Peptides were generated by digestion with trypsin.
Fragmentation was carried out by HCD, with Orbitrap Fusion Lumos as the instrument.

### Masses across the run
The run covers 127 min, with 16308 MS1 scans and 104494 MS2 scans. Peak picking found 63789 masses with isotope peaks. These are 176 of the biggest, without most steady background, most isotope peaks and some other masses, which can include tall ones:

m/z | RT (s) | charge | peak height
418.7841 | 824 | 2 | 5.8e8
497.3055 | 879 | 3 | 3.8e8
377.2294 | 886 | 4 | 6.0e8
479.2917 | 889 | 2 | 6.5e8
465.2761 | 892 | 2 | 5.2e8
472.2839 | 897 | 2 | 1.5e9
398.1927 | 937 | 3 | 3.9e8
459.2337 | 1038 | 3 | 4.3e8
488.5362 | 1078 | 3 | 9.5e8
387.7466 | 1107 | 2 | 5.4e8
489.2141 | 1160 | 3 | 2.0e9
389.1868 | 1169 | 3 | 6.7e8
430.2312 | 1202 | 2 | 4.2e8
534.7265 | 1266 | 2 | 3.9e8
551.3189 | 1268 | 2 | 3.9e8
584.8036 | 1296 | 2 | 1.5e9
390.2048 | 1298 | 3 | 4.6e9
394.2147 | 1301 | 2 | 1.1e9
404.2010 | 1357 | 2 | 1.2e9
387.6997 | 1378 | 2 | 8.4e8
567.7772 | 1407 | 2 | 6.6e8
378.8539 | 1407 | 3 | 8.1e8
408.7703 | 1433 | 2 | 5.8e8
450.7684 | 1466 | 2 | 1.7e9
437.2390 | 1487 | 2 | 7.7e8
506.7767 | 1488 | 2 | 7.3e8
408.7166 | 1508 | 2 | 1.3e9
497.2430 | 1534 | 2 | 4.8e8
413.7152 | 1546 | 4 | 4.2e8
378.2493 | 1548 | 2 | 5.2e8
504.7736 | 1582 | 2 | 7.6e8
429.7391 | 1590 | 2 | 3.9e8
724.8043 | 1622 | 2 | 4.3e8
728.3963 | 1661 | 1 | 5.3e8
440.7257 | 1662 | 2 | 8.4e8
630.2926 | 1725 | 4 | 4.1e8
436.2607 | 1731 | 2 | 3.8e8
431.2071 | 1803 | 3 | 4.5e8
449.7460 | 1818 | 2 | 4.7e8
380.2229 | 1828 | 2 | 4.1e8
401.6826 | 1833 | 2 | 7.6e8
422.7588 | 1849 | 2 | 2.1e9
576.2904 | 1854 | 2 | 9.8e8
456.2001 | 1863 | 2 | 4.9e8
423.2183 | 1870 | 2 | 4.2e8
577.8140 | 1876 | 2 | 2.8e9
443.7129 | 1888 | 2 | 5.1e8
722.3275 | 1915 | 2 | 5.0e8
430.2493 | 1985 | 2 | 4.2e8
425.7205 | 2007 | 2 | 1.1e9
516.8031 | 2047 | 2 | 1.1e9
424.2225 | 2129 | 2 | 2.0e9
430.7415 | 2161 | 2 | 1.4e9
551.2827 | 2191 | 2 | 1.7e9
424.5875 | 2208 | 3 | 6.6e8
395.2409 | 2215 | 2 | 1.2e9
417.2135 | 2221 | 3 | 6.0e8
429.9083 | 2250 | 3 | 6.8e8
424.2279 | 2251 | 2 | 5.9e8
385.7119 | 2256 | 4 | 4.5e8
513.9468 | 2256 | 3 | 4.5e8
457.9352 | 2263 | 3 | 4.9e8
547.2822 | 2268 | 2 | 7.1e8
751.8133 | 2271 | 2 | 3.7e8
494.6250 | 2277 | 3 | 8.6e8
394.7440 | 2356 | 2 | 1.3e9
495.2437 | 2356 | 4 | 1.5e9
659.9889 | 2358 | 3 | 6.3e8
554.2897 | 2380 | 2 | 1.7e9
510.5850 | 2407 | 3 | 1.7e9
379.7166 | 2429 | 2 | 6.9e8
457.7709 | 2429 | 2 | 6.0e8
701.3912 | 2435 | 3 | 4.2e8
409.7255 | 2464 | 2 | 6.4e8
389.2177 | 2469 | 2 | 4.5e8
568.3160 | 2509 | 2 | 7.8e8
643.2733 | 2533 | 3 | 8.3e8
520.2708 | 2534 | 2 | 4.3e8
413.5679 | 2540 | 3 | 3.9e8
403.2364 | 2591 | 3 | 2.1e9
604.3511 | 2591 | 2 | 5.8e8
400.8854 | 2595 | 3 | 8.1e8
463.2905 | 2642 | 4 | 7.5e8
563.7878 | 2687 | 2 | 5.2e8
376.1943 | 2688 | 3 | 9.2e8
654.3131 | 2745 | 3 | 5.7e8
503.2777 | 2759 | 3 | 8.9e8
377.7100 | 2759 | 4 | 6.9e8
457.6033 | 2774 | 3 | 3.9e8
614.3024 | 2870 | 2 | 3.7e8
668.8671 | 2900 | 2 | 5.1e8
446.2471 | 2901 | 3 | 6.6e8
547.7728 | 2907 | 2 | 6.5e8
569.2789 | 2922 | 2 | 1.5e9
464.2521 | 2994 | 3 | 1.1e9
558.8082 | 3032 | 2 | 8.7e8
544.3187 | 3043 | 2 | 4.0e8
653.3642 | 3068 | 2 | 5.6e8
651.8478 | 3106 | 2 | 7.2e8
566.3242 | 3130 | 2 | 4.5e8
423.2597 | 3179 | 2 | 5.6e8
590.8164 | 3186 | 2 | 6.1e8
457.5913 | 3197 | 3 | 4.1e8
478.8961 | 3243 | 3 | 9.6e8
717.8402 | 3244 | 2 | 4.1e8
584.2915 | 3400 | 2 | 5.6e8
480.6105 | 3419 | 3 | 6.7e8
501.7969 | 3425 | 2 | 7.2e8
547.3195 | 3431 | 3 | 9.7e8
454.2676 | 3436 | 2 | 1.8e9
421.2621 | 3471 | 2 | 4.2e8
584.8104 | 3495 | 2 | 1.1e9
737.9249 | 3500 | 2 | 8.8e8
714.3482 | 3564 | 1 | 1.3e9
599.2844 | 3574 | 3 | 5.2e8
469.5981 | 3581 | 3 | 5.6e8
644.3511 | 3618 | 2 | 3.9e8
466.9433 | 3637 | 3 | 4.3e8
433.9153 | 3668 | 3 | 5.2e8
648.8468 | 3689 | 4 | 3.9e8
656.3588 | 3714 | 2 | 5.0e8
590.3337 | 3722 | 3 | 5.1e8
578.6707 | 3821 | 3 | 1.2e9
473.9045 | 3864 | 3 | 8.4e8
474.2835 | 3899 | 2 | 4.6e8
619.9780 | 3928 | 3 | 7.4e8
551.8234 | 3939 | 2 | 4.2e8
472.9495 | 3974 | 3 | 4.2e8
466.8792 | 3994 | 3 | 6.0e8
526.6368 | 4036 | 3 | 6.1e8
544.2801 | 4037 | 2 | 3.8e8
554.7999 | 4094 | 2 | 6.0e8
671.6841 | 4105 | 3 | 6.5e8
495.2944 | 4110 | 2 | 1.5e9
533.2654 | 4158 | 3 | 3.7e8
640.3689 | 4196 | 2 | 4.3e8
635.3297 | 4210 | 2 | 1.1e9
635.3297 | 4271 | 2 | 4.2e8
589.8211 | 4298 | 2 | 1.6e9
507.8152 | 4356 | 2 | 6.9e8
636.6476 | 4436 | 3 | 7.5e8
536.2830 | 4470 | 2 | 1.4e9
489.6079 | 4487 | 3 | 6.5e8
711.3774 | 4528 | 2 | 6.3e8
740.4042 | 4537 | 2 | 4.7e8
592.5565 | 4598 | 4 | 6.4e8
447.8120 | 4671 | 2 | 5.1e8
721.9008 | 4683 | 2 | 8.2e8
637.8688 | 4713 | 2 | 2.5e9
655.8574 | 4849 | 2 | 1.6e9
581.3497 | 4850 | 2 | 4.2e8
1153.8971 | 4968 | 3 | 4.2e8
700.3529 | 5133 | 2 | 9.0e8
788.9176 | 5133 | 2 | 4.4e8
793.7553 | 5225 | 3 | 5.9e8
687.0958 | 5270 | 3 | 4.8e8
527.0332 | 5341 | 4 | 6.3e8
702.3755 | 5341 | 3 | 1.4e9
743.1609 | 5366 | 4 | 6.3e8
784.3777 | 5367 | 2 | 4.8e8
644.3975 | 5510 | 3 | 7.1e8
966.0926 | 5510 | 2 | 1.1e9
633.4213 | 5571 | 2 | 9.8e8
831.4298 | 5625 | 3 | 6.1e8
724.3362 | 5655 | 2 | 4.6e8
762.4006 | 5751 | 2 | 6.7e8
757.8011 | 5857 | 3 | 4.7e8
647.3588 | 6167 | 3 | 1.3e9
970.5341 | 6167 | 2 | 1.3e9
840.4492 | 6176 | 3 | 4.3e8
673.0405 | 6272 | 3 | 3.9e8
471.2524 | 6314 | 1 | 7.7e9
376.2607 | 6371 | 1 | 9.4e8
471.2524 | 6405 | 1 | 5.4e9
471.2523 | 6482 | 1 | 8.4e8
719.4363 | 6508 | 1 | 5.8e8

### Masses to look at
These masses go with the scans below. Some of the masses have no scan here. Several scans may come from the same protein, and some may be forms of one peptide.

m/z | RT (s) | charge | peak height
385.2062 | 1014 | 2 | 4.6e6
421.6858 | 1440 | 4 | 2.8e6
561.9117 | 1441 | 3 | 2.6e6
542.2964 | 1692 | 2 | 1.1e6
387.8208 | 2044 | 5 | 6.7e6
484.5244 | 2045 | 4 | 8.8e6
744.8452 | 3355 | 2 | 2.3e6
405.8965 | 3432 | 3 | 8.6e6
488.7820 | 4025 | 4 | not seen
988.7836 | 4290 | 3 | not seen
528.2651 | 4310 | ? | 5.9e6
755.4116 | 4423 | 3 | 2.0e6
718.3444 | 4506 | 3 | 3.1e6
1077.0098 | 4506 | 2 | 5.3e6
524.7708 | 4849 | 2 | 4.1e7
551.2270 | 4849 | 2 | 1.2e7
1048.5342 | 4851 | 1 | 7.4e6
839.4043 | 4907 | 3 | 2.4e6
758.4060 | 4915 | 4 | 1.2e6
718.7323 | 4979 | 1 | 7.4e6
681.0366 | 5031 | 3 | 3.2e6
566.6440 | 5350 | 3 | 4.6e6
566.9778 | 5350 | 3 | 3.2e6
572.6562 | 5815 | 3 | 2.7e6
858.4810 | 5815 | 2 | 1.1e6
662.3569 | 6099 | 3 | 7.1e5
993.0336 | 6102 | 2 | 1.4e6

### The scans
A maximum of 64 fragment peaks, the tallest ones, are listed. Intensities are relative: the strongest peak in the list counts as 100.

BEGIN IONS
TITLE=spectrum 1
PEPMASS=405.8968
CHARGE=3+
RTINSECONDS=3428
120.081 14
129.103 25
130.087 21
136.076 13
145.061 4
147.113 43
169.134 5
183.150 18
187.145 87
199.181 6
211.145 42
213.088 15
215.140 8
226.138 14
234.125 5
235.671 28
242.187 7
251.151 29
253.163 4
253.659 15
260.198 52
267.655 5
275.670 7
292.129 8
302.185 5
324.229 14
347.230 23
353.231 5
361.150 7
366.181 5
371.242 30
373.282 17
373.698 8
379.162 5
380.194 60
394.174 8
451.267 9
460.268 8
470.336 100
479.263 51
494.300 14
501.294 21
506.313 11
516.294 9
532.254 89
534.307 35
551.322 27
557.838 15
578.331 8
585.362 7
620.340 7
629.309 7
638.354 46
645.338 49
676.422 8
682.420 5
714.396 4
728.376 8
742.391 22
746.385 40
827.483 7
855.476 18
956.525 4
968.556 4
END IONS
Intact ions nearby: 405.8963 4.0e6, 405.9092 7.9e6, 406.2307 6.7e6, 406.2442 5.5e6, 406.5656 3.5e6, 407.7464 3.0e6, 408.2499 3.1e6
Assigned peaks: y1 +K = 147.11, y2 +L = 260.20, y3 +S = 347.23, y4 +F = 494.30, y5 +G = 551.32, y6 +S = 638.35, b2 +LH = 251.15, b3 +E = 380.19, b4 +V = 479.26, b5 +V = 578.33, y1-H2O = 129.10, y1-NH3 = 130.09, y2-H2O = 242.19, y6-H2O = 620.34, a4 = 451.27, internal-SGF = 292.13, internal-HEV = 366.18, internal-SGFS = 379.16, imm(F) = 120.08
Peptide: LHEVVSGFSLK
Chance of being right: 0.99

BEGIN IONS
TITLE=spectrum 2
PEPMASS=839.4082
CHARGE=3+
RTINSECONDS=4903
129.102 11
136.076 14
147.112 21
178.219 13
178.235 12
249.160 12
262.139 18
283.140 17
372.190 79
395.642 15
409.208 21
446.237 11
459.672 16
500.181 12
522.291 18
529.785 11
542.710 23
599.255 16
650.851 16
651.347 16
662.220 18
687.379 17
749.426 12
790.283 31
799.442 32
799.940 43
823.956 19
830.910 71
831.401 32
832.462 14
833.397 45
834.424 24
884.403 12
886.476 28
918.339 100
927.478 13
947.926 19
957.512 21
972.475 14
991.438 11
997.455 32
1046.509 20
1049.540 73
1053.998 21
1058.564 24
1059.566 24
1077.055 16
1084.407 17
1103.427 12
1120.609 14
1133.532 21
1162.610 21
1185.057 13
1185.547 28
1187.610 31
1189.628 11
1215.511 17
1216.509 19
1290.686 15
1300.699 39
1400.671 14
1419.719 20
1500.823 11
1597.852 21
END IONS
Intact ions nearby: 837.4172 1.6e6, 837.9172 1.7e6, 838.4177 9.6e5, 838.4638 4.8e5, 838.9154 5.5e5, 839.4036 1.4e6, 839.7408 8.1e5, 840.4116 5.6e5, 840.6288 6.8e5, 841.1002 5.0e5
Assigned peaks: y1 +K = 147.11, y2 +D = 262.14, y3 +F = 409.21, y4 +L = 522.29, y6 +QV = 749.43, y7 +H = 886.48, y8 +A = 957.51, y9 +T = 1058.56, y9²⁺ = 529.79, y10 +E = 1187.61, y11 +L = 1300.70, y11²⁺ = 650.85, y13 +SI = 1500.82, y14 +P = 1597.85, y14²⁺ = 799.44, y16²⁺ +QQ = 927.48, b5 = 662.22, b6 +Q = 790.28, b6²⁺ = 395.64, b7 +Q = 918.34, b7²⁺ = 459.67, b10 +PSI = 1215.51, b16²⁺ = 947.93, b17²⁺ +V = 997.46, b18²⁺ +L = 1054.00, b20²⁺ +FD = 1185.06, y1-H2O = 129.10, b9-H2O = 1084.41, b9-H2O²⁺ = 542.71, b10-H2O²⁺ = 599.26, precursor-NH3³⁺ = 833.40, y11²⁺ M+1 = 651.35, y14²⁺ M+1 = 799.94, y9 M+1 = 1059.57, b10 M+1 = 1216.51
Peptide: RC[+57.0215]DDDQQPSILETAHQVLFDK via the M+1 peak
Chance of being right: 0.99

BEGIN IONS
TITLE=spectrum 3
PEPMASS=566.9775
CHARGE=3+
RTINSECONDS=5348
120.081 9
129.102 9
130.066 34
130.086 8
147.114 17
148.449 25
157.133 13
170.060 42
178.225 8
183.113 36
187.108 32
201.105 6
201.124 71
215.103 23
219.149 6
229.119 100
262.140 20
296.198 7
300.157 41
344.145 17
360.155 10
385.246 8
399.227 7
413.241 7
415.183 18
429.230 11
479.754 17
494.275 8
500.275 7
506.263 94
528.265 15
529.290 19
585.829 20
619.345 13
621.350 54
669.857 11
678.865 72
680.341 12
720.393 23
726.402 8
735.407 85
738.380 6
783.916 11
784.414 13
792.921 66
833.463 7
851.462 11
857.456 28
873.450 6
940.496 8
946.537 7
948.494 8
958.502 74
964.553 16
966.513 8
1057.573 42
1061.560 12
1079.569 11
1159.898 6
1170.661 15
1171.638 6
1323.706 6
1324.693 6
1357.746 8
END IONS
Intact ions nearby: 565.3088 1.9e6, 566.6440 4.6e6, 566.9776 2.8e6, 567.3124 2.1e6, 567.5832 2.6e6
Assigned peaks: y1 +K = 147.11, y2 +D = 262.14, y4 +PF = 506.26, y5 +L = 619.35, y6 +T = 720.39, y7 +H = 857.46, y7²⁺ = 429.23, y8 +T = 958.50, y8²⁺ = 479.75, y9 +V = 1057.57, y9²⁺ = 529.29, y10 +L = 1170.66, y10²⁺ = 585.83, y11²⁺ +A = 621.35, y12²⁺ +D = 678.87, y13²⁺ +L = 735.41, y14²⁺ +D = 792.92, b2 +LD = 229.12, b5 +LDA = 528.27, b10 = 1079.57, y1-H2O = 129.10, y1-NH3 = 130.09, y8-H2O = 940.50, y12-H2O²⁺ = 669.86, y13-H2O²⁺ = 726.40, y14-H2O²⁺ = 783.92, y14-NH3²⁺ = 784.41, b10-H2O = 1061.56, a2 = 201.12, a5 = 500.28, internal-LDA = 300.16, internal-DLD = 344.15, internal-PFD = 360.16, internal-ALVT = 385.25, internal-DALV = 399.23, internal-LDAL = 413.24, internal-DLDA = 415.18, imm(F) = 120.08
Peptide: LDLDALVTHTLPFDK via the M+1 peak
Chance of being right: 0.99

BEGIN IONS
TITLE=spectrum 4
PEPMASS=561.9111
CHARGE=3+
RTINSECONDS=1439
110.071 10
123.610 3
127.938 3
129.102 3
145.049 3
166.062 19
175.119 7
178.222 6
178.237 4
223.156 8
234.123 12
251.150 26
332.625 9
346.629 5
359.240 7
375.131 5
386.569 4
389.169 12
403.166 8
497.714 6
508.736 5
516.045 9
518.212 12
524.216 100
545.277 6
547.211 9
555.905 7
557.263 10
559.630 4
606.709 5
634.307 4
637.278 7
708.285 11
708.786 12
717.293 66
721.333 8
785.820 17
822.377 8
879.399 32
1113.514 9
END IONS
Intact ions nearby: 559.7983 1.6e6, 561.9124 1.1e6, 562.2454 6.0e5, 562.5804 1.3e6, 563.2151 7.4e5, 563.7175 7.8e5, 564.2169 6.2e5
Assigned peaks: y1 +R = 175.12, y3 +LA = 359.24, y5 +C[+57.0215]D = 634.31, y6 +S = 721.33, y7 +T = 822.38, y8 +G = 879.40, y9²⁺ +H = 508.74, y10 +P = 1113.51, y10²⁺ = 557.26, y11²⁺ +C[+57.0215] = 637.28, y12²⁺ +C[+57.0215] = 717.29, y13²⁺ +H = 785.82, y13³⁺ = 524.22, b2 +IH = 251.15, b6²⁺ = 403.17, y12-H2O²⁺ = 708.29, y12-NH3²⁺ = 708.79, a2 = 223.16, precursor-H2O³⁺ = 555.91, imm(H) = 110.07
Peptide: IHC[+57.0215]C[+57.0215]PHGTSC[+57.0215]DLAR
Chance of being right: 0.99

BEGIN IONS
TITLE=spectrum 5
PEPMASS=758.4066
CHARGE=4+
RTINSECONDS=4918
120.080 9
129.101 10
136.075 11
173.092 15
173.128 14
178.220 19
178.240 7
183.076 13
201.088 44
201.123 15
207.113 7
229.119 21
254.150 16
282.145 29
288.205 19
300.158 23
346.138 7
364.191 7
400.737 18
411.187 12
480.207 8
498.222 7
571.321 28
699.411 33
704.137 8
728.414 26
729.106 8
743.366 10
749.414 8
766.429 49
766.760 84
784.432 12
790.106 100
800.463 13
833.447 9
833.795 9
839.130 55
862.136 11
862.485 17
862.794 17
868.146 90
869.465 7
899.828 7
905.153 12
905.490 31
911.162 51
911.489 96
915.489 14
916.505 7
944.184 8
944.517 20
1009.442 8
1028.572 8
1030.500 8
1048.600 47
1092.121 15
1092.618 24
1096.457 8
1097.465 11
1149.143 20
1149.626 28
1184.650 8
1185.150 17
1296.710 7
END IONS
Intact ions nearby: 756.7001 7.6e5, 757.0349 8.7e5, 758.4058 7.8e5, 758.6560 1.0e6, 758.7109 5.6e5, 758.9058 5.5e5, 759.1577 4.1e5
Assigned peaks: y2 +IR = 288.21, y5 +GPE = 571.32, y6 +K = 699.41, y7 +T = 800.46, y7²⁺ = 400.74, y8 +D = 915.49, y9 +L = 1028.57, y19²⁺ = 1048.60, y20²⁺ +S = 1092.12, y20³⁺ = 728.41, y21²⁺ +N = 1149.14, y21³⁺ = 766.43, y22²⁺ +A = 1184.65, y22³⁺ = 790.11, y23³⁺ +F = 839.13, y24³⁺ +S = 868.15, y25³⁺ +E = 911.16, y26³⁺ +V = 944.18, b2 +EA = 201.09, b3 +V = 300.16, b2-H2O = 183.08, b3-H2O = 282.15, b4-H2O = 411.19, b5-H2O = 498.22, a2 = 173.09, internal-LS-CO = 173.13, internal-LS = 201.12, internal-VE = 229.12, internal-LSY = 364.19, imm(F) = 120.08, imm(Y) = 136.08, y21³⁺ M+1 = 766.76, y25³⁺ M+1 = 911.49, y26³⁺ M+1 = 944.52, y20²⁺ M+1 = 1092.62, y22²⁺ M+1 = 1185.15
Peptide: EAVESFANSPLSYRPVAIALDTKGPEIR
Chance of being right: 0.99

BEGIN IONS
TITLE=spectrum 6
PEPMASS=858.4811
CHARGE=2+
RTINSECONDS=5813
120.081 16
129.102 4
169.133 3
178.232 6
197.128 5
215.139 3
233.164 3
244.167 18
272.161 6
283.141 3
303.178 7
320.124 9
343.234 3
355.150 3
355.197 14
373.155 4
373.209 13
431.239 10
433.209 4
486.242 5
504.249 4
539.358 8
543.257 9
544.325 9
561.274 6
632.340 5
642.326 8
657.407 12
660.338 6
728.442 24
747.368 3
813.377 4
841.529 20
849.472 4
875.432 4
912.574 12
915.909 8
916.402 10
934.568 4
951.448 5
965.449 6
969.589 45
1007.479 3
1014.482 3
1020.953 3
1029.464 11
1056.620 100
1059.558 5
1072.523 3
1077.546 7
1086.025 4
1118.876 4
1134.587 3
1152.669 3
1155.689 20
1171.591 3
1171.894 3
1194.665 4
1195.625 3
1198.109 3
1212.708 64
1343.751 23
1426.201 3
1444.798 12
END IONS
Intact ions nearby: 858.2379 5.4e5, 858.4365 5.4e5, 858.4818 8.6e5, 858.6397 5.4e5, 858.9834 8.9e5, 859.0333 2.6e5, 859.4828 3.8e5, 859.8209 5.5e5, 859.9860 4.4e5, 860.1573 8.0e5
Assigned peaks: y3 +GAR = 303.18, y4 +Q = 431.24, y5 +L = 544.33, y6 +L = 657.41, y7 +A = 728.44, y8 +L = 841.53, y9 +A = 912.57, y10 +G = 969.59, y11 +S = 1056.62, y12 +V = 1155.69, y13 +G = 1212.71, y14 +M = 1343.75, y15 +T = 1444.80, b3 +SAL = 272.16, b4 +T = 373.21, b5 +M = 504.25, b6 +G = 561.27, b7 +V = 660.34, b8 +S = 747.37, b10 +GA = 875.43, b12 +LA = 1059.56, b4-H2O = 355.20, b5-H2O = 486.24, b6-H2O = 543.26, b7-H2O = 642.33, a3 = 244.17, precursor-H2O²⁺ = 849.47, internal-LT-H2O = 197.13, internal-LT = 215.14
Peptide: SALTMGVSGALALLQGAR
Chance of being right: 0.99

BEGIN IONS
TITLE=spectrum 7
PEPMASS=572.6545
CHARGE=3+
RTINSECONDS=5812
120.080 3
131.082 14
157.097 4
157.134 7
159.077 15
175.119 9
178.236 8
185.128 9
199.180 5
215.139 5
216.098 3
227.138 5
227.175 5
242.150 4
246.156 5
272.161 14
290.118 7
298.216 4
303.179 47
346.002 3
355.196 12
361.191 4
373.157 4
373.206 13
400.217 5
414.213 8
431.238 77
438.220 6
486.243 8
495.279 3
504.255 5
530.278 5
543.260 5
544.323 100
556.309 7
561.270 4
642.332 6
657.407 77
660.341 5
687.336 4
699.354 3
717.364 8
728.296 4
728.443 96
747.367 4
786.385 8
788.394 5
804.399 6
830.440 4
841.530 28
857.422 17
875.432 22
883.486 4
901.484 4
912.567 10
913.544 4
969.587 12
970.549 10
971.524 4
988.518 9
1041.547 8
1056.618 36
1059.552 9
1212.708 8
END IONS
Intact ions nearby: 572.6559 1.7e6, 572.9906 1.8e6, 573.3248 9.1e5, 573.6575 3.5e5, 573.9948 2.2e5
The same neutral mass as scan 6, at another charge and at about the same time. Recurring here: that scan's y5, y6, y7, y8, y9, y10, y11 and y13.
Assigned peaks: y1 +R = 175.12, y2 +A = 246.16, y3 +G = 303.18, y4 +Q = 431.24, y5 +L = 544.32, y6 +L = 657.41, y7 +A = 728.44, y8 +L = 841.53, y9 +A = 912.57, y10 +G = 969.59, y11 +S = 1056.62, y13 +GV = 1212.71, b2 +SA = 159.08, b3 +L = 272.16, b4 +T = 373.21, b5 +M = 504.26, b6 +G = 561.27, b7 +V = 660.34, b8 +S = 747.37, b9 +G = 804.40, b10 +A = 875.43, b11 +L = 988.52, b12 +A = 1059.55, y4-NH3 = 414.21, b4-H2O = 355.20, b5-H2O = 486.24, b6-H2O = 543.26, b7-H2O = 642.33, b9-H2O = 786.39, b10-H2O = 857.42, b12-H2O = 1041.55, a2 = 131.08, internal-GV = 157.10, internal-AL-CO = 157.13, internal-AL = 185.13, internal-LL-CO = 199.18, internal-LT = 215.14, internal-SGA = 216.10, internal-LL = 227.18, internal-LQ = 242.15, internal-TMG = 290.12, internal-LAL = 298.22
Peptide: SALTMGVSGALALLQGAR
Chance of being right: 0.99

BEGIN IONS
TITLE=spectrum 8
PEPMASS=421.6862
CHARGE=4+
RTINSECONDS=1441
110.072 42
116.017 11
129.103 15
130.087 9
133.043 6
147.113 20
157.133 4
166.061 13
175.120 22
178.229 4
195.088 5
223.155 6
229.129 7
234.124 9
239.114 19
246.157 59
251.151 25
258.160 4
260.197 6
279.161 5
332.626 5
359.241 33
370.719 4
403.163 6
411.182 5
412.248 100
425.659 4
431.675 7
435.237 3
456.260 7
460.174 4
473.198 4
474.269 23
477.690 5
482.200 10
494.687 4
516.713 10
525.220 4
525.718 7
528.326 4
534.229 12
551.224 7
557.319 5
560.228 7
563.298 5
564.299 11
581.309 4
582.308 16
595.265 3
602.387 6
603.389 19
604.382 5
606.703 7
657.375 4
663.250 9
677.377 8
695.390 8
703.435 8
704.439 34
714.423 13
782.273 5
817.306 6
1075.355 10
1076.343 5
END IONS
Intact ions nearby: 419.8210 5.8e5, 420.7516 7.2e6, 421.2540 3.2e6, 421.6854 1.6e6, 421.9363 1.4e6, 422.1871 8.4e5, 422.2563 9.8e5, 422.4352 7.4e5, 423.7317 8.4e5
Same neutral mass as scan 4, at another charge and at about the same time. The peaks in common include that scan's b2, b6²⁺, y1 and y3.
Assigned peaks: y1 +R = 175.12, y2 +A = 246.16, y3 +L = 359.24, y4 +D = 474.27, b2 +IH = 251.15, b3 +C[+57.0215] = 411.18, b6²⁺ +C[+57.0215]PH = 403.16, b7²⁺ +G = 431.68, b8²⁺ +T = 482.20, b9²⁺ +S = 525.72, b11²⁺ +C[+57.0215]D = 663.25, y2-NH3 = 229.13, y4-H2O = 456.26, b8-H2O²⁺ = 473.20, b9-H2O²⁺ = 516.71, a2 = 223.16, imm(H) = 110.07, imm(C(cam)) = 133.04
Peptide: IHC[+57.0215]C[+57.0215]PHGTSC[+57.0215]DLAR
Chance of being right: 0.99

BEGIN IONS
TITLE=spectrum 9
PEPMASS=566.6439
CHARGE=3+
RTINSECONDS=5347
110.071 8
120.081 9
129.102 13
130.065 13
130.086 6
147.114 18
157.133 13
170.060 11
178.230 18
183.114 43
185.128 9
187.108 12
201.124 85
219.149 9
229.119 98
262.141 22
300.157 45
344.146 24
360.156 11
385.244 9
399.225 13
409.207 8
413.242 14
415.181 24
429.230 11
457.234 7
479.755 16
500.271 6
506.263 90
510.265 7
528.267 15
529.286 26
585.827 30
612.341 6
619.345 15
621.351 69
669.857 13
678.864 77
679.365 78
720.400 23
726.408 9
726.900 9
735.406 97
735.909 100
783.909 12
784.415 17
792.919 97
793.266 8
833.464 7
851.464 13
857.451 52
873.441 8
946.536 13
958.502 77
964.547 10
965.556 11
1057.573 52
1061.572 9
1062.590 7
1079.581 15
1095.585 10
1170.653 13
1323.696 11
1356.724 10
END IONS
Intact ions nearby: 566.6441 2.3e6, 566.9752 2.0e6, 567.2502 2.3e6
Assigned peaks: y1 +K = 147.11, y2 +D = 262.14, y3 +F = 409.21, y4 +P = 506.26, y5 +L = 619.35, y6 +T = 720.40, y7 +H = 857.45, y7²⁺ = 429.23, y8 +T = 958.50, y8²⁺ = 479.76, y9 +V = 1057.57, y9²⁺ = 529.29, y10 +L = 1170.65, y10²⁺ = 585.83, y11²⁺ +A = 621.35, y12 +D = 1356.72, y12²⁺ = 678.86, y13²⁺ +L = 735.41, y14²⁺ +D = 792.92, b2 +LD = 229.12, b4 +LD = 457.23, b5 +A = 528.27, b10 = 1079.58, y1-H2O = 129.10, y1-NH3 = 130.09, y11-H2O²⁺ = 612.34, y12-H2O²⁺ = 669.86, y13-H2O²⁺ = 726.41, y13-NH3²⁺ = 726.90, y14-H2O²⁺ = 783.91, y14-NH3²⁺ = 784.42, b10-H2O = 1061.57, a2 = 201.12, a5 = 500.27, internal-AL-CO = 157.13, internal-AL = 185.13, internal-LDA = 300.16, internal-DLD = 344.15, internal-PFD = 360.16, internal-ALVT = 385.24, internal-DALV = 399.23, internal-LDAL = 413.24, internal-DLDA = 415.18, imm(H) = 110.07, imm(F) = 120.08, y12²⁺ M+1 = 679.37, y13²⁺ M+1 = 735.91
Peptide: LDLDALVTHTLPFDK
Chance of being right: 0.99

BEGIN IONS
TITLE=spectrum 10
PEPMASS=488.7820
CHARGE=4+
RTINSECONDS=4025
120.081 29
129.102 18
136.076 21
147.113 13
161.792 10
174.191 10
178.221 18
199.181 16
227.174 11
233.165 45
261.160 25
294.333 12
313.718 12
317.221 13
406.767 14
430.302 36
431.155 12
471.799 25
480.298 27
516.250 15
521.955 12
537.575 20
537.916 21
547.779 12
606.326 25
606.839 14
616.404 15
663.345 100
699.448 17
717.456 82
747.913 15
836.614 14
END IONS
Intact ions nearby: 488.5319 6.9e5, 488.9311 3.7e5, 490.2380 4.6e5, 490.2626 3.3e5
Assigned peaks: y1 +K = 147.11, y3 +LG = 317.22, y4 +I = 430.30, y6²⁺ +PV = 313.72, b10²⁺ = 606.33, b11²⁺ +N = 663.35, y1-H2O = 129.10
Peptide: DRIEEIRLEGNPVILGK via the M+1 peak
Chance of being right: 0.90

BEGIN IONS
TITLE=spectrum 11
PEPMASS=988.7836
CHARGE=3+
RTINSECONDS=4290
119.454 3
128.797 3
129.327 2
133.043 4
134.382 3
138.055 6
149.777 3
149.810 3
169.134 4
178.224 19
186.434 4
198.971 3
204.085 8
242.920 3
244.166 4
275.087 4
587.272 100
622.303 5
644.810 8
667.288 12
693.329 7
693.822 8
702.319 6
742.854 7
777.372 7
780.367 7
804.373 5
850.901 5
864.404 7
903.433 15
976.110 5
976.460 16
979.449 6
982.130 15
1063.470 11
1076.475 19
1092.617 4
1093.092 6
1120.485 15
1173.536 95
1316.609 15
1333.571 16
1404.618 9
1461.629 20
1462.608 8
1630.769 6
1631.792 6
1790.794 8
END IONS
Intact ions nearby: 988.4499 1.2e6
Assigned peaks: y7 = 777.37, y8 +S = 864.40, y10 +PD = 1076.48, y11 +P = 1173.54, y11²⁺ = 587.27, y12 +C[+57.0215] = 1333.57, y12²⁺ = 667.29, y13 +A = 1404.62, y14 +G = 1461.63, b6 = 804.37, b7 +V = 903.43, b8 +C[+57.0215] = 1063.47, b9 +G = 1120.49, b11 +PV = 1316.61, b12²⁺ +S = 702.32, b14²⁺ +VG = 780.37, b15 +A = 1630.77, b16 +C[+57.0215] = 1790.79, b12-H2O²⁺ = 693.33, b12-NH3²⁺ = 693.82, b13-H2O²⁺ = 742.85, imm(C(cam)) = 133.04
Peptide: YEFHINVC[+57.0215]GPVSVGAC[+57.0215]PPDSGAC[+57.0215]QVSR via the M+1 peak
Chance of being right: 0.99

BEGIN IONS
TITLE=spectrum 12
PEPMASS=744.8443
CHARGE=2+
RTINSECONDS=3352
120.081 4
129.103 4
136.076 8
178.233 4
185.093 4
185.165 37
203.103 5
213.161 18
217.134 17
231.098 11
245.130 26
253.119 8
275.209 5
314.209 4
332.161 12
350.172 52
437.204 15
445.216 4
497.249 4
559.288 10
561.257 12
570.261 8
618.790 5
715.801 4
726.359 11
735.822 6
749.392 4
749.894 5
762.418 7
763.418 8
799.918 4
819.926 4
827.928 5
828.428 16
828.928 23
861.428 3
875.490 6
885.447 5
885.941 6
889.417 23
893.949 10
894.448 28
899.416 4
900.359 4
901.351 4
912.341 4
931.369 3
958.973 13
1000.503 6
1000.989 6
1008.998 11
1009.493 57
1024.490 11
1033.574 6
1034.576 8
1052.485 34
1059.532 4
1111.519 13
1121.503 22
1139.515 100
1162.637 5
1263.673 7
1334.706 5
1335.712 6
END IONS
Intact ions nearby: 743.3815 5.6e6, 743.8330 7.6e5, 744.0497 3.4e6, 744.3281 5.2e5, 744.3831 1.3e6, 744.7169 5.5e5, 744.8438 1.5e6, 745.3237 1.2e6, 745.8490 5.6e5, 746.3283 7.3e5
Assigned peaks: y2 +FS = 253.12, y3 +P = 350.17, y4 +S = 437.20, b4 = 497.25, b6 +TQ = 726.36, b7 +Y = 889.42, b7²⁺ = 445.22, b8 +Y = 1052.49, b9 +S = 1139.52, b9²⁺ = 570.26, b10²⁺ +P = 618.79, y3-H2O = 332.16, b9-H2O = 1121.50, b9-H2O²⁺ = 561.26, a7 = 861.43, a8 = 1024.49, a9 = 1111.52, internal-SP = 185.09, internal-PF-CO = 217.13, internal-PF = 245.13, imm(F) = 120.08, imm(Y) = 136.08
Peptide: RPQDTQYYSPFS
Chance of being right: 0.99

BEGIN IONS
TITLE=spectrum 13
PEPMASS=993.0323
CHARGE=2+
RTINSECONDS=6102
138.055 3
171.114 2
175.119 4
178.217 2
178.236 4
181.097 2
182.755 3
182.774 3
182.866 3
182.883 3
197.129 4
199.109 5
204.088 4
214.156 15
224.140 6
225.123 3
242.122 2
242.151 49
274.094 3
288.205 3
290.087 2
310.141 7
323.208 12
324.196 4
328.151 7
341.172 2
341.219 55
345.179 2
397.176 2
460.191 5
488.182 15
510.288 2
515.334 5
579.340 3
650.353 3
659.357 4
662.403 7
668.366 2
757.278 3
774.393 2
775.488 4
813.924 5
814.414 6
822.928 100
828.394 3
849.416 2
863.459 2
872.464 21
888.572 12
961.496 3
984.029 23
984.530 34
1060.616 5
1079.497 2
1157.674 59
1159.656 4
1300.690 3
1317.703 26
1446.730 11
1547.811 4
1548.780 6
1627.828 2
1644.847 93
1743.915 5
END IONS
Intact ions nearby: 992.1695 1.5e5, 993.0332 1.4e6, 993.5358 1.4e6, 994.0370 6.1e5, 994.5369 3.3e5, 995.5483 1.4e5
Assigned peaks: y1 +R = 175.12, y2 +L = 288.21, y4 +NL = 515.33, y5 +F = 662.40, y6 +L = 775.49, y7 +L = 888.57, y9 +GD = 1060.62, y10 +P = 1157.67, y10²⁺ = 579.34, y11 +C[+57.0215] = 1317.70, y11²⁺ = 659.36, y12 +E = 1446.73, y13 +T = 1547.81, y13²⁺ = 774.39, y14 +P = 1644.85, y14²⁺ = 822.93, y15 +V = 1743.92, y15²⁺ = 872.46, b2 +QL = 242.15, b3 +V = 341.22, b6 +PTE = 668.37, b7 +C[+57.0215] = 828.39, y11-NH3 = 1300.69, y14-NH3 = 1627.83, y14-H2O²⁺ = 813.92, y14-NH3²⁺ = 814.41, y15-H2O²⁺ = 863.46, b2-H2O = 224.14, b2-NH3 = 225.12, b3-H2O = 323.21, b3-NH3 = 324.20, b6-H2O = 650.35, b10-H2O = 1079.50, a2 = 214.16, precursor-H2O²⁺ = 984.03, precursor-NH3²⁺ = 984.53, internal-PT-CO = 171.11, internal-PT-H2O = 181.10, internal-VP = 197.13, internal-PT = 199.11, internal-PTE-H2O = 310.14, internal-PTE = 328.15, internal-PTEC[+57.0215] = 488.18
Peptide: QLVPTEC[+57.0215]PGDLLFNLLR
Chance of being right: 0.99

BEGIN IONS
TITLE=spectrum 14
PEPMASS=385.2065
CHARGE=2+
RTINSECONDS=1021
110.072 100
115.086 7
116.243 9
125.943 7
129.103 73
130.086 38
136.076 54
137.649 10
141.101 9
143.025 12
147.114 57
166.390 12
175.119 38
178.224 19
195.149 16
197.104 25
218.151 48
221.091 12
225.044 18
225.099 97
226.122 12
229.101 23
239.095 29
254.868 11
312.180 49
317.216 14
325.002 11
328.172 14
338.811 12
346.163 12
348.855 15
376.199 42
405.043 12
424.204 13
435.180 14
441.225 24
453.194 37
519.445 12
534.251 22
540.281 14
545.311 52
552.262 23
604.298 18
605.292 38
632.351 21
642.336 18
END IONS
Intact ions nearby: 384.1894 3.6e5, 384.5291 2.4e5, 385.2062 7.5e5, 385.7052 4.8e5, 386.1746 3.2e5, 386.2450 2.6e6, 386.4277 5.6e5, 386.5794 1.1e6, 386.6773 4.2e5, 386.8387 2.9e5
Assigned peaks: y1 +K = 147.11, y2 +A = 218.15, y3 +V = 317.22, y5 +PM = 545.31, y6 +S = 632.35, b2 +HS = 225.10, b4 +PM = 453.19, b5 +V = 552.26, y1-H2O = 129.10, y1-NH3 = 130.09, b4-H2O = 435.18, b5-H2O = 534.25, b6-H2O = 605.29, a2 = 197.10, precursor-H2O²⁺ = 376.20, internal-PM = 229.10, internal-PMV = 328.17, imm(H) = 110.07
Peptide: HSPMVAK
Chance of being right: 0.99

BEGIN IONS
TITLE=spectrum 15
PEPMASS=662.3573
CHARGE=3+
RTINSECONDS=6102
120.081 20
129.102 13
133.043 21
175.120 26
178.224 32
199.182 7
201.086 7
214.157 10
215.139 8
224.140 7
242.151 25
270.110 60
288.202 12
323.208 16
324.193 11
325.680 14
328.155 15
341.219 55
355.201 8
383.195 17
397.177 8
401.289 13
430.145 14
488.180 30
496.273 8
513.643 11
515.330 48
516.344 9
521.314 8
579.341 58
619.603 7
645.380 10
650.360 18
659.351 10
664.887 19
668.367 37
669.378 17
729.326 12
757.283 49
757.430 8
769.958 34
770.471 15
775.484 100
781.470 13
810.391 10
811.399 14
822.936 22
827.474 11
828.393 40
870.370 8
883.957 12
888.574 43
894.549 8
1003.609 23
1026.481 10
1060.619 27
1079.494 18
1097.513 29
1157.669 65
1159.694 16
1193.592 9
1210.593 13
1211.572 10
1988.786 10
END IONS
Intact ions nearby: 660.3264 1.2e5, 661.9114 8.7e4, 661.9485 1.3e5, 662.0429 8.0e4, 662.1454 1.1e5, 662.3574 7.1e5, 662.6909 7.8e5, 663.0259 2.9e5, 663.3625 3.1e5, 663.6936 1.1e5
Same neutral mass as scan 13, at another charge and at about the same time. Shared peaks include scan 13's y4, y6, y7, y9, y10, y10²⁺, y11²⁺ and y14²⁺.
Assigned peaks: y1 +R = 175.12, y2 +L = 288.20, y3 +L = 401.29, y4 +N = 515.33, y6 +LF = 775.48, y7 +L = 888.57, y8 +D = 1003.61, y9 +G = 1060.62, y10 +P = 1157.67, y10²⁺ = 579.34, y11²⁺ +C[+57.0215] = 659.35, y14²⁺ +PTE = 822.94, b2 +QL = 242.15, b3 +V = 341.22, b6 +PTE = 668.37, b7 +C[+57.0215] = 828.39, b10 +PGD = 1097.51, b11 +L = 1210.59, y5-NH3 = 645.38, b2-H2O = 224.14, b3-H2O = 323.21, b3-NH3 = 324.19, b5-H2O = 521.31, b6-H2O = 650.36, b7-H2O = 810.39, b10-H2O = 1079.49, a2 = 214.16, internal-PGD = 270.11, internal-PTE = 328.16, internal-PGDL = 383.20, internal-PTEC[+57.0215] = 488.18, imm(F) = 120.08, imm(C(cam)) = 133.04
Peptide: QLVPTEC[+57.0215]PGDLLFNLLR
Chance of being right: 0.99

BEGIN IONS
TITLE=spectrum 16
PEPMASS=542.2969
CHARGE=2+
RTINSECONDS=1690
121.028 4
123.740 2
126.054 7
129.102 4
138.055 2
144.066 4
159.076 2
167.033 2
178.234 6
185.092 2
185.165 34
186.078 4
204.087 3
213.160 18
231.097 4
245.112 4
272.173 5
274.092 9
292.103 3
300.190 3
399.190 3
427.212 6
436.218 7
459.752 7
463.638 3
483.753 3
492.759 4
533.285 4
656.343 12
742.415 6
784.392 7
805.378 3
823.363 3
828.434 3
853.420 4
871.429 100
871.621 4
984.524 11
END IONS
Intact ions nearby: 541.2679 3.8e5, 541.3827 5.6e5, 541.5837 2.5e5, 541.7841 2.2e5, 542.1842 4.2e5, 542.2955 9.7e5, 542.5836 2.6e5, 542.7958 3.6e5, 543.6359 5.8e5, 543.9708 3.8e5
Assigned peaks: y2 +PE = 245.11, y4 +GP = 399.19, y6 +TR = 656.34, y7 +Q = 784.39, y8 +S = 871.43, y8²⁺ = 436.22, y9 +L = 984.52, y9²⁺ = 492.76, b2 +VL = 213.16, b3 +S = 300.19, b7 = 742.42, y8-H2O = 853.42, y8-H2O²⁺ = 427.21, y9-H2O²⁺ = 483.75, a2 = 185.17, precursor-H2O²⁺ = 533.29
Peptide: VLSQTRGPPE
Chance of being right: 0.99

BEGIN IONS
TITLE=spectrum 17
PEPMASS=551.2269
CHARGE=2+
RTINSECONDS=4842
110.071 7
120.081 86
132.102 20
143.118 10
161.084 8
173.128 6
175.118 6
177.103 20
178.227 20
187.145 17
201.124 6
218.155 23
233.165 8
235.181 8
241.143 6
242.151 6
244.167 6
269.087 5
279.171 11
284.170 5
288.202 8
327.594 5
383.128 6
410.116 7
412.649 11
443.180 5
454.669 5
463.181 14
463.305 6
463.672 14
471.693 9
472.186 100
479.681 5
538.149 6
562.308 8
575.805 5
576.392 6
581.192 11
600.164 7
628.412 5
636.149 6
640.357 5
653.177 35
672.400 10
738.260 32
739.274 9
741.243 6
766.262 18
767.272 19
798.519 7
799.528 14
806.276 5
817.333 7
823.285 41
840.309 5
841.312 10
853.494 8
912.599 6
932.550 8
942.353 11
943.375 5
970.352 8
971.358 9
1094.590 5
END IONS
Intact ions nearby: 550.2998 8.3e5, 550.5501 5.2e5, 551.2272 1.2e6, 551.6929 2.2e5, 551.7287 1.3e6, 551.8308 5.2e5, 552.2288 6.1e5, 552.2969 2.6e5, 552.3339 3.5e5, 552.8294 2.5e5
Assigned peaks: y1 +L = 132.10, y2 +F = 279.17, b2 +LQ = 242.15, b4 +NE[+52.9115] = 538.15, b5 +D = 653.18, b6 +L = 766.26, b7 +G = 823.29, b8 +F = 970.35, b5-NH3 = 636.15, a8 = 942.35, imm(F) = 120.08, b8 M+1 = 971.36
Peptide: LQNEDLGFL, carrying an iron(III) ion in place of three protons (+52.911 Da) at an undetermined site
Chance of being right: 0.90

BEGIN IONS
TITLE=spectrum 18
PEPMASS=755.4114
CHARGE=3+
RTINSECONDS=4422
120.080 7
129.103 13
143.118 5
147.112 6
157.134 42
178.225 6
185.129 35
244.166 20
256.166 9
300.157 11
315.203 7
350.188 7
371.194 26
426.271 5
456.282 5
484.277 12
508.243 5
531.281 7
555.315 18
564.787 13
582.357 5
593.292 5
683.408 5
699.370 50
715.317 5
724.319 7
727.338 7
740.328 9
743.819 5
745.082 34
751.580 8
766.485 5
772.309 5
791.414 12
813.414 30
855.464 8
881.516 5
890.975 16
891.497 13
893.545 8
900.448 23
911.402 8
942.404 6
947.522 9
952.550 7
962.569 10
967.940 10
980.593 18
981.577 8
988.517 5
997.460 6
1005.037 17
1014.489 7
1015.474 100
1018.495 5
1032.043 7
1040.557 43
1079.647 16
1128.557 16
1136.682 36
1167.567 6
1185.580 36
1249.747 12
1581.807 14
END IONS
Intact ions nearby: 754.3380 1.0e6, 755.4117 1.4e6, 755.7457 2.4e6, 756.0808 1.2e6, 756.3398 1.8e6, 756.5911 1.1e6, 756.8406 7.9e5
Assigned peaks: y1 +K = 147.11, y2 +P = 244.17, y3 +A = 315.20, y5 +SE = 531.28, y7 +PA = 699.37, y7²⁺ = 350.19, y8 +N = 813.41, y9 +S = 900.45, y10 +N[+0.9840] = 1015.47, y10²⁺ = 508.24, y11 +L = 1128.56, y11²⁺ = 564.79, y12 +G = 1185.58, y12²⁺ = 593.29, y16 = 1581.81, y16²⁺ = 791.41, y17²⁺ +K = 855.46, y18²⁺ +A = 890.98, y19²⁺ +L = 947.52, y20²⁺ +D = 1005.04, y21²⁺ +A = 1040.56, b2 +AL = 185.13, b3 +A = 256.17, b4 +D = 371.19, b5 +L = 484.28, b6 +A = 555.32, b7 +K = 683.41, b9 +PL = 893.55, b10 +S = 980.59, b11 +V = 1079.65, b12 +G = 1136.68, b13 +L = 1249.75, y1-H2O = 129.10, y10-H2O = 997.46, y12-H2O = 1167.57, y21-NH3²⁺ = 1032.04, b10-H2O = 962.57, a2 = 157.13, a5 = 456.28, internal-LAD = 300.16, internal-KPLS = 426.27
Peptide: ALADLAKPLSVGLN[+0.9840]SNPASEAPK
Chance of being right: 0.99

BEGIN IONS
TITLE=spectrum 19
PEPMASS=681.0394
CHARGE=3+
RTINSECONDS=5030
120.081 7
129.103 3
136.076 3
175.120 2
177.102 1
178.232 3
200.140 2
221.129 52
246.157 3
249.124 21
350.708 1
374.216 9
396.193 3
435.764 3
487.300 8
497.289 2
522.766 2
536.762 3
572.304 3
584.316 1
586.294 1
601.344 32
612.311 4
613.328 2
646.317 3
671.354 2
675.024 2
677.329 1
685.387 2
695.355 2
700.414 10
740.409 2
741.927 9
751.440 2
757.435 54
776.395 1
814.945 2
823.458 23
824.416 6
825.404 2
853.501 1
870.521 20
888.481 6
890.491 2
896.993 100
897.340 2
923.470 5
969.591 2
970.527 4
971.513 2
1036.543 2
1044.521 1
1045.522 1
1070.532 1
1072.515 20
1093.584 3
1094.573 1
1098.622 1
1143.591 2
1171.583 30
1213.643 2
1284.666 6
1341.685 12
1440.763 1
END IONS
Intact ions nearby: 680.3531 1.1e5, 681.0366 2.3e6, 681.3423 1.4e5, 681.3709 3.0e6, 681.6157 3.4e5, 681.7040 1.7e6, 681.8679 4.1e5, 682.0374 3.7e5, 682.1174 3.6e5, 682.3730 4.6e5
Assigned peaks: y1 +R = 175.12, y2 +A = 246.16, y3 +Q = 374.22, y4 +I = 487.30, y5 +N = 601.34, y6 +V = 700.41, y6²⁺ = 350.71, y7 +G = 757.44, y8 +L = 870.52, y8²⁺ = 435.76, y9 +V = 969.59, y10 +E = 1098.62, y12²⁺ +RD = 685.39, y13²⁺ +L = 741.93, y14²⁺ +Y = 823.46, y15²⁺ +F = 896.99, y16²⁺ +F = 970.53, b2 +TF = 249.12, b3 +F = 396.19, b8 = 1072.52, b8²⁺ = 536.76, b9 +V = 1171.58, b9²⁺ = 586.29, b10 +L = 1284.67, b11 +G = 1341.69, b11²⁺ = 671.35, b12 +V = 1440.76, y5-NH3 = 584.32, y7-NH3 = 740.41, y14-NH3²⁺ = 814.95, y15-NH3²⁺ = 888.48, a2 = 221.13, a8 = 1044.52, a9 = 1143.59, imm(F) = 120.08, imm(Y) = 136.08, a8 M+1 = 1045.52
Peptide: TFFYLRDEVLGVNIQAR
Chance of being right: 0.99

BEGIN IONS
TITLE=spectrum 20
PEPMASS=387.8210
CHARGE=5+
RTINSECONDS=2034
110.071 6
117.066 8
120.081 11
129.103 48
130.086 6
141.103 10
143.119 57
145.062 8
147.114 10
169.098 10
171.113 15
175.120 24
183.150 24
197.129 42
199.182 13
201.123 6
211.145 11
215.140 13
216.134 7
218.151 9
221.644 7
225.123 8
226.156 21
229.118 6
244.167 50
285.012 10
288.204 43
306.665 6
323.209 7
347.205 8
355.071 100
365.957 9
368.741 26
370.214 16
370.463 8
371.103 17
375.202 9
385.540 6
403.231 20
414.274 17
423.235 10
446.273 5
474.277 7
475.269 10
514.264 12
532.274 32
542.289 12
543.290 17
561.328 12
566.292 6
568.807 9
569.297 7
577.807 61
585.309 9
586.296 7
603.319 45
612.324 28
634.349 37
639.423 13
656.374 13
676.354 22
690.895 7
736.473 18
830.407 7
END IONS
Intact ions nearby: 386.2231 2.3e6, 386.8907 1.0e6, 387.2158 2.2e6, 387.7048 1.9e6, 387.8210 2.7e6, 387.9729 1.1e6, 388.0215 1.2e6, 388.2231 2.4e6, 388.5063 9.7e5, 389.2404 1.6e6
Assigned peaks: y1 +K = 147.11, y2 +A = 218.15, y4 +PV = 414.27, y6 +PK = 639.42, y7 +P = 736.47, y7²⁺ = 368.74, b2 +SG = 145.06, b4 +PK = 370.21, y1-H2O = 129.10, y1-NH3 = 130.09, y2-NH3 = 201.12, a2 = 117.07, imm(F) = 120.08
Peptide: SGPKPFSASKPDPPKPVAK
Chance of being right: 0.90

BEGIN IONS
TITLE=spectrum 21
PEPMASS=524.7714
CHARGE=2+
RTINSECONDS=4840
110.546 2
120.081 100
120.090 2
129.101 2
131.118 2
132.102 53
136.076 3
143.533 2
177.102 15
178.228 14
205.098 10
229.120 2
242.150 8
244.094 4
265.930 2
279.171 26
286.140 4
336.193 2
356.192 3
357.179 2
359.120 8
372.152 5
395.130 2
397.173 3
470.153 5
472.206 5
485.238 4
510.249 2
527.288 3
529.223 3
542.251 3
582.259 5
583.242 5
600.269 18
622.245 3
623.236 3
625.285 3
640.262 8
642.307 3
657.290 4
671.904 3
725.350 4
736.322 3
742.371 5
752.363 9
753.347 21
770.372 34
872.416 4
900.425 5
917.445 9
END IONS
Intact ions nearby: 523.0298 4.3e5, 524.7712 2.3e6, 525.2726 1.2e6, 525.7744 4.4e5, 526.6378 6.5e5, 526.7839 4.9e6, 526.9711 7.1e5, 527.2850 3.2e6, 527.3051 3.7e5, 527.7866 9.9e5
Against scan 17, the neutral mass is about 52.91 Da lighter. Shared peaks include scan 17's b2, y1 and y2. Shifted by that mass: that scan's b4 to 485.24, b5 to 600.27, b7 to 770.37, b8 to 917.45.
Assigned peaks: y1 +L = 132.10, y2 +F = 279.17, y3 +G = 336.19, b2 +LQ = 242.15, b3 +N = 356.19, b4 +E = 485.24, b5 +D = 600.27, b7 +LG = 770.37, b8 +F = 917.45, b5-H2O = 582.26, b5-NH3 = 583.24, b7-H2O = 752.36, b7-NH3 = 753.35, b8-NH3 = 900.43, a7 = 742.37, internal-GF-CO = 177.10, internal-GF = 205.10, internal-DL = 229.12, internal-NE = 244.09, internal-DLG = 286.14, internal-NED = 359.12, internal-QNE = 372.15, internal-NEDL = 472.21, imm(F) = 120.08
Peptide: LQNEDLGFL
Chance of being right: 0.99

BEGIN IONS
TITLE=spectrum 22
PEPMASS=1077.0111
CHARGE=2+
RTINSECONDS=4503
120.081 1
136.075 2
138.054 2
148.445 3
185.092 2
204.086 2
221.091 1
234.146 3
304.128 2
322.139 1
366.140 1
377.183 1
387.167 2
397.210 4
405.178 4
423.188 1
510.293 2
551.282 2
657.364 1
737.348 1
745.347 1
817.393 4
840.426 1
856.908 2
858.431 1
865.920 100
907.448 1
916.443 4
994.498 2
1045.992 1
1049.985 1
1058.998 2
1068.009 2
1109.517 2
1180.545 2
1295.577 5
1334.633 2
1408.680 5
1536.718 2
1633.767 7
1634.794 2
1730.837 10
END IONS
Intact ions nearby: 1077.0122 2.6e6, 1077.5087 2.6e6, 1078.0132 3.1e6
Assigned peaks: y2 +SK = 234.15, y3 +Y = 397.21, y4 +L = 510.29, y5 +F = 657.36, y7 +SY = 907.45, y8 +S = 994.50, y9 +D = 1109.52, y10 +A = 1180.55, y11 +D = 1295.58, y12 +L = 1408.68, y13 +Q = 1536.72, y14 +P = 1633.77, y14²⁺ = 817.39, y15 +P = 1730.84, y15²⁺ = 865.92, y16²⁺ +T = 916.44, b2 +YG = 221.09, b3 +T = 322.14, b4 +T = 423.19, b7 +PPQ = 745.35, b8 +L = 858.43, y15-H2O²⁺ = 856.91, b3-H2O = 304.13, b4-H2O = 405.18, b8-H2O = 840.43, precursor-H2O²⁺ = 1068.01, internal-PPQLD = 551.28, imm(F) = 120.08, imm(Y) = 136.08
Peptide: YGTTPPQLDADSSYFLYSK
Chance of being right: 0.99

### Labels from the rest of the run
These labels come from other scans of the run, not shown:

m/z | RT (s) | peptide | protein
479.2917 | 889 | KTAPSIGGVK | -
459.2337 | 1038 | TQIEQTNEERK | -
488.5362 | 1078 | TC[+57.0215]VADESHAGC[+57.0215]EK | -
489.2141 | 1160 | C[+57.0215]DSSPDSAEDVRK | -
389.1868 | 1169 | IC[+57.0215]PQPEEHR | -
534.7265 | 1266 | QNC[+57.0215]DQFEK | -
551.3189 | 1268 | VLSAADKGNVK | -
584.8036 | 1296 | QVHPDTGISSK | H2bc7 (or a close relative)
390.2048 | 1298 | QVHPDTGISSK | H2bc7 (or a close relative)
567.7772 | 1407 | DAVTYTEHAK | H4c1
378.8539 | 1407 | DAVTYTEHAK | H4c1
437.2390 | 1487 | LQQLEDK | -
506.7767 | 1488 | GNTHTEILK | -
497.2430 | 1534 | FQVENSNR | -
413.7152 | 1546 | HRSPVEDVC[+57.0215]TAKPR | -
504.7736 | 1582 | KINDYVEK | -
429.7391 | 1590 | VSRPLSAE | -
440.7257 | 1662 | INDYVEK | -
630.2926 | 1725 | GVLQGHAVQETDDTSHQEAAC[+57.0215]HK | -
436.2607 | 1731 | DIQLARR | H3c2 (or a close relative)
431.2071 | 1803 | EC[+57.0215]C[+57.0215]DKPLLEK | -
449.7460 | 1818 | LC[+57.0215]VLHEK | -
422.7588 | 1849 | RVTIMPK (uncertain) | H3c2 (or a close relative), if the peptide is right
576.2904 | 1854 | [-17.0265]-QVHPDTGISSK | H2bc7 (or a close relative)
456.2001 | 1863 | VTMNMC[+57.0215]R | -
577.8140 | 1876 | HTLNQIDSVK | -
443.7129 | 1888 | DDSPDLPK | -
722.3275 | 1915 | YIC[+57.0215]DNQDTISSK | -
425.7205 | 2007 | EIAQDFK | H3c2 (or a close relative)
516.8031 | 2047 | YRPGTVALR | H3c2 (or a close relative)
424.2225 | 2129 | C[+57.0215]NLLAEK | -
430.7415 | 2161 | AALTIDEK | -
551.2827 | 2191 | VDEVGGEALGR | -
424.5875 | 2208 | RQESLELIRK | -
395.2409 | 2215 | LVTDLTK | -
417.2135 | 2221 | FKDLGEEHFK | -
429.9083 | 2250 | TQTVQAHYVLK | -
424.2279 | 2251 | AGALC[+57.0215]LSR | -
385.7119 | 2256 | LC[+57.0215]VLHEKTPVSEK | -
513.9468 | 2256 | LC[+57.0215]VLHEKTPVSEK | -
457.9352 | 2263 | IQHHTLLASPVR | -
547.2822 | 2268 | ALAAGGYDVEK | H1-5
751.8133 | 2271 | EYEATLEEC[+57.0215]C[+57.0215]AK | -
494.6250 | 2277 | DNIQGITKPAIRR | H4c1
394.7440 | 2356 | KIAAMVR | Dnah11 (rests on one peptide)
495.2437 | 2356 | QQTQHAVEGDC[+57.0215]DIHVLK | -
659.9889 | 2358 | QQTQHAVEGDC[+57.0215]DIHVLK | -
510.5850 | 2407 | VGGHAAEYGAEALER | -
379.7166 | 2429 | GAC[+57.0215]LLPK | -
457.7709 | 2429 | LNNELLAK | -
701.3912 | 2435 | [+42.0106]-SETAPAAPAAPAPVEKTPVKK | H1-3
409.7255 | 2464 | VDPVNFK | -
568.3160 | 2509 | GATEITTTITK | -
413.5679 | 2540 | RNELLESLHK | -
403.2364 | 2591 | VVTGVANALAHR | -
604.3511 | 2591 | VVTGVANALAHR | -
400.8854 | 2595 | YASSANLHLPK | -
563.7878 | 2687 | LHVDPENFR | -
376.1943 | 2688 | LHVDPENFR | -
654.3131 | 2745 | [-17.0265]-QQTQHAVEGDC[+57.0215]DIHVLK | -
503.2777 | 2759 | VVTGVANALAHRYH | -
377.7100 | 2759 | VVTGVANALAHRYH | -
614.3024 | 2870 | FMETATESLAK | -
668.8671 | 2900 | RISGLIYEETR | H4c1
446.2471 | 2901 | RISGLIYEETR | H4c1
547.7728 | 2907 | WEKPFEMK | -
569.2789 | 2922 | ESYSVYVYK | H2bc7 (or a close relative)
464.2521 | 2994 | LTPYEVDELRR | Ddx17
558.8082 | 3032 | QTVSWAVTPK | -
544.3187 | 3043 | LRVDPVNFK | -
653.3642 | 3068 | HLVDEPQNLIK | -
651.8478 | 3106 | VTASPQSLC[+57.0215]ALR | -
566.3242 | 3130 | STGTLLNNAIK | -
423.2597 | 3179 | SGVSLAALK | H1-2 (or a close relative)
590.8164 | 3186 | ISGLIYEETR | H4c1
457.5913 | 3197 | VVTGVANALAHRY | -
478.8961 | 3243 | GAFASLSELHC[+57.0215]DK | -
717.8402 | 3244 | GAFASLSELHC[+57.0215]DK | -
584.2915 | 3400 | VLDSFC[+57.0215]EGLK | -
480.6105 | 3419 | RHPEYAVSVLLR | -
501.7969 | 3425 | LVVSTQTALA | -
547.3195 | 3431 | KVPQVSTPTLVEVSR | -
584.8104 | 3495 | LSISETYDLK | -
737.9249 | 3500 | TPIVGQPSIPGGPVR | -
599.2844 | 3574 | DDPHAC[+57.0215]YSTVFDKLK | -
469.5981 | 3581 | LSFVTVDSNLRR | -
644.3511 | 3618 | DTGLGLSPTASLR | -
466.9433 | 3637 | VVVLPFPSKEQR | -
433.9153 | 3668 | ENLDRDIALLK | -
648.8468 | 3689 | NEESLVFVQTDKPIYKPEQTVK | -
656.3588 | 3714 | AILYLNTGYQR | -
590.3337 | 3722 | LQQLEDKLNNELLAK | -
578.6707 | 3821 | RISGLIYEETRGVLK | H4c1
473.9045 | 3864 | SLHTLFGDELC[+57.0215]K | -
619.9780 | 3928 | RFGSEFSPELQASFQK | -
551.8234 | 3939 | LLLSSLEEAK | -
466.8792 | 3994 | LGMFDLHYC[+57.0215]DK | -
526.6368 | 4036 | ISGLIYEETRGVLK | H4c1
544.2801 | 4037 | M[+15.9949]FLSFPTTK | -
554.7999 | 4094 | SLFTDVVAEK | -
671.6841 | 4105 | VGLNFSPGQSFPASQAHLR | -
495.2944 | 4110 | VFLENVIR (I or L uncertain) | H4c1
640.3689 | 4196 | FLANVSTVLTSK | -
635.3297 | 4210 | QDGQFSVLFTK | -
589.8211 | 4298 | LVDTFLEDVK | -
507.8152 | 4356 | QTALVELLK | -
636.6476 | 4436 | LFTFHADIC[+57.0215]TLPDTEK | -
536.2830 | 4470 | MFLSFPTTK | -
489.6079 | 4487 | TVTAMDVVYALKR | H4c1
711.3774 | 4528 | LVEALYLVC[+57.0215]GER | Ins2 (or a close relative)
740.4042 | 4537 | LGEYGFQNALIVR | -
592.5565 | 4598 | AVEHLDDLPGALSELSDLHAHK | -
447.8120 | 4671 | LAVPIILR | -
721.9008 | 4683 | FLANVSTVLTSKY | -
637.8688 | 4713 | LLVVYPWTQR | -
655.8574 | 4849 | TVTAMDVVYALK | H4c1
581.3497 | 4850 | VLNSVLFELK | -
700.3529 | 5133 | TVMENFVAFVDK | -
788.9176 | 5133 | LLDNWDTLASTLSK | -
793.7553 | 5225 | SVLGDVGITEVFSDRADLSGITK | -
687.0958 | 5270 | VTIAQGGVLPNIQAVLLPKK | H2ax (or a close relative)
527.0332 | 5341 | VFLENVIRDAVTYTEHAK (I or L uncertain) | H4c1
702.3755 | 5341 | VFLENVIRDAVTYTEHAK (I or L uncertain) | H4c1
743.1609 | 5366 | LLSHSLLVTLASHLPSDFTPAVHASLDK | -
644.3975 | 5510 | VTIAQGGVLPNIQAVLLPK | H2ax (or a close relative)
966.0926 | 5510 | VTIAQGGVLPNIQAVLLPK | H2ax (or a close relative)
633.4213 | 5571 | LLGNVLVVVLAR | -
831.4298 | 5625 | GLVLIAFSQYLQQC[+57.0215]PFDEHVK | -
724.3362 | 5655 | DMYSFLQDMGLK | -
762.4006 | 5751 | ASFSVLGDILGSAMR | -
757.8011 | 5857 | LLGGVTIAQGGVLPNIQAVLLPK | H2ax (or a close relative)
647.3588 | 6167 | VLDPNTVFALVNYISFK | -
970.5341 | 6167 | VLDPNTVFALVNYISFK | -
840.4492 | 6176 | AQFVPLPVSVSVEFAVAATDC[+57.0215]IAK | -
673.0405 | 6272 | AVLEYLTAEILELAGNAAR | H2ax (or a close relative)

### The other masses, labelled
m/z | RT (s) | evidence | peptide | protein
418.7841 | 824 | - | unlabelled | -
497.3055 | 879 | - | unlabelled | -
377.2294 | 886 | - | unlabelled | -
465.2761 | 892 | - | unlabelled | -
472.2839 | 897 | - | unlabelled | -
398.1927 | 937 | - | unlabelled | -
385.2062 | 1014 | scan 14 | HSPMVAK | -
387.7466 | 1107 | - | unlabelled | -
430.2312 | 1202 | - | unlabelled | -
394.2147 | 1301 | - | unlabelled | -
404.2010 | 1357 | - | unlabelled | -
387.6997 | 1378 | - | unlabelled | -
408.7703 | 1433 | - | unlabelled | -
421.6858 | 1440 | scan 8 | IHC[+57.0215]C[+57.0215]PHGTSC[+57.0215]DLAR | -
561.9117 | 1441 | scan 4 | IHC[+57.0215]C[+57.0215]PHGTSC[+57.0215]DLAR | -
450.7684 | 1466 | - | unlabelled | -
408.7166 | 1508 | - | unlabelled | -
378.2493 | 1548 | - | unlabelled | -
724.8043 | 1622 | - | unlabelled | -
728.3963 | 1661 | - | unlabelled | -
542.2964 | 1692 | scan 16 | VLSQTRGPPE | -
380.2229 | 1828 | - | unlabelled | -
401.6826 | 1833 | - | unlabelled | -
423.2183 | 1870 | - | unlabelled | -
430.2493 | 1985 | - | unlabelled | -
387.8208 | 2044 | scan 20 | SGPKPFSASKPDPPKPVAK | -
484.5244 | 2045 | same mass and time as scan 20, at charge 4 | SGPKPFSASKPDPPKPVAK | -
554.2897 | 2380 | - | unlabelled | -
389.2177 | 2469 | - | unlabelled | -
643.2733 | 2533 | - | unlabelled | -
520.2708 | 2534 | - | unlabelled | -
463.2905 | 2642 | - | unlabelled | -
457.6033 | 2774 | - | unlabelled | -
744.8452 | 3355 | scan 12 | RPQDTQYYSPFS | -
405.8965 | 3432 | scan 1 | LHEVVSGFSLK | -
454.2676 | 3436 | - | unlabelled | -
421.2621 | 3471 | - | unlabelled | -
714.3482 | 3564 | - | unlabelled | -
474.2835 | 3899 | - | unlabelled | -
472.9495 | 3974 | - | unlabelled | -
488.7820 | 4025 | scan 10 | DRIEEIRLEGNPVILGK via the M+1 peak | -
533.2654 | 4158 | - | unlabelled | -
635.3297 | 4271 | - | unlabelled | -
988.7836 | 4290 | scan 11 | YEFHINVC[+57.0215]GPVSVGAC[+57.0215]PPDSGAC[+57.0215]QVSR via the M+1 peak | -
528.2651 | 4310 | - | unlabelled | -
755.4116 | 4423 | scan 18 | ALADLAKPLSVGLN[+0.9840]SNPASEAPK | -
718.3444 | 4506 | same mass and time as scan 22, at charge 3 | YGTTPPQLDADSSYFLYSK | -
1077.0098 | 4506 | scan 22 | YGTTPPQLDADSSYFLYSK | -
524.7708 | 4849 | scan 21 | LQNEDLGFL | -
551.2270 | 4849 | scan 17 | LQNEDLGFL + an iron(III) ion in place of three protons (+52.911 Da) (site open) | -
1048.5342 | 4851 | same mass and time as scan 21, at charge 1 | LQNEDLGFL | -
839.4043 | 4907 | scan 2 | RC[+57.0215]DDDQQPSILETAHQVLFDK via the M+1 peak | -
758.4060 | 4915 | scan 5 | EAVESFANSPLSYRPVAIALDTKGPEIR | -
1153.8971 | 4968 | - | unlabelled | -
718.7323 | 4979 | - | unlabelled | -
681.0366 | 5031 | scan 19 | TFFYLRDEVLGVNIQAR | -
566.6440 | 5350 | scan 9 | LDLDALVTHTLPFDK | -
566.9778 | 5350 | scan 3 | LDLDALVTHTLPFDK via the M+1 peak | -
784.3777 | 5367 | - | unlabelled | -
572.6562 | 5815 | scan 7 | SALTMGVSGALALLQGAR | -
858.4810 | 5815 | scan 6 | SALTMGVSGALALLQGAR | -
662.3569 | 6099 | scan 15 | QLVPTEC[+57.0215]PGDLLFNLLR | -
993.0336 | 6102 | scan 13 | QLVPTEC[+57.0215]PGDLLFNLLR | -
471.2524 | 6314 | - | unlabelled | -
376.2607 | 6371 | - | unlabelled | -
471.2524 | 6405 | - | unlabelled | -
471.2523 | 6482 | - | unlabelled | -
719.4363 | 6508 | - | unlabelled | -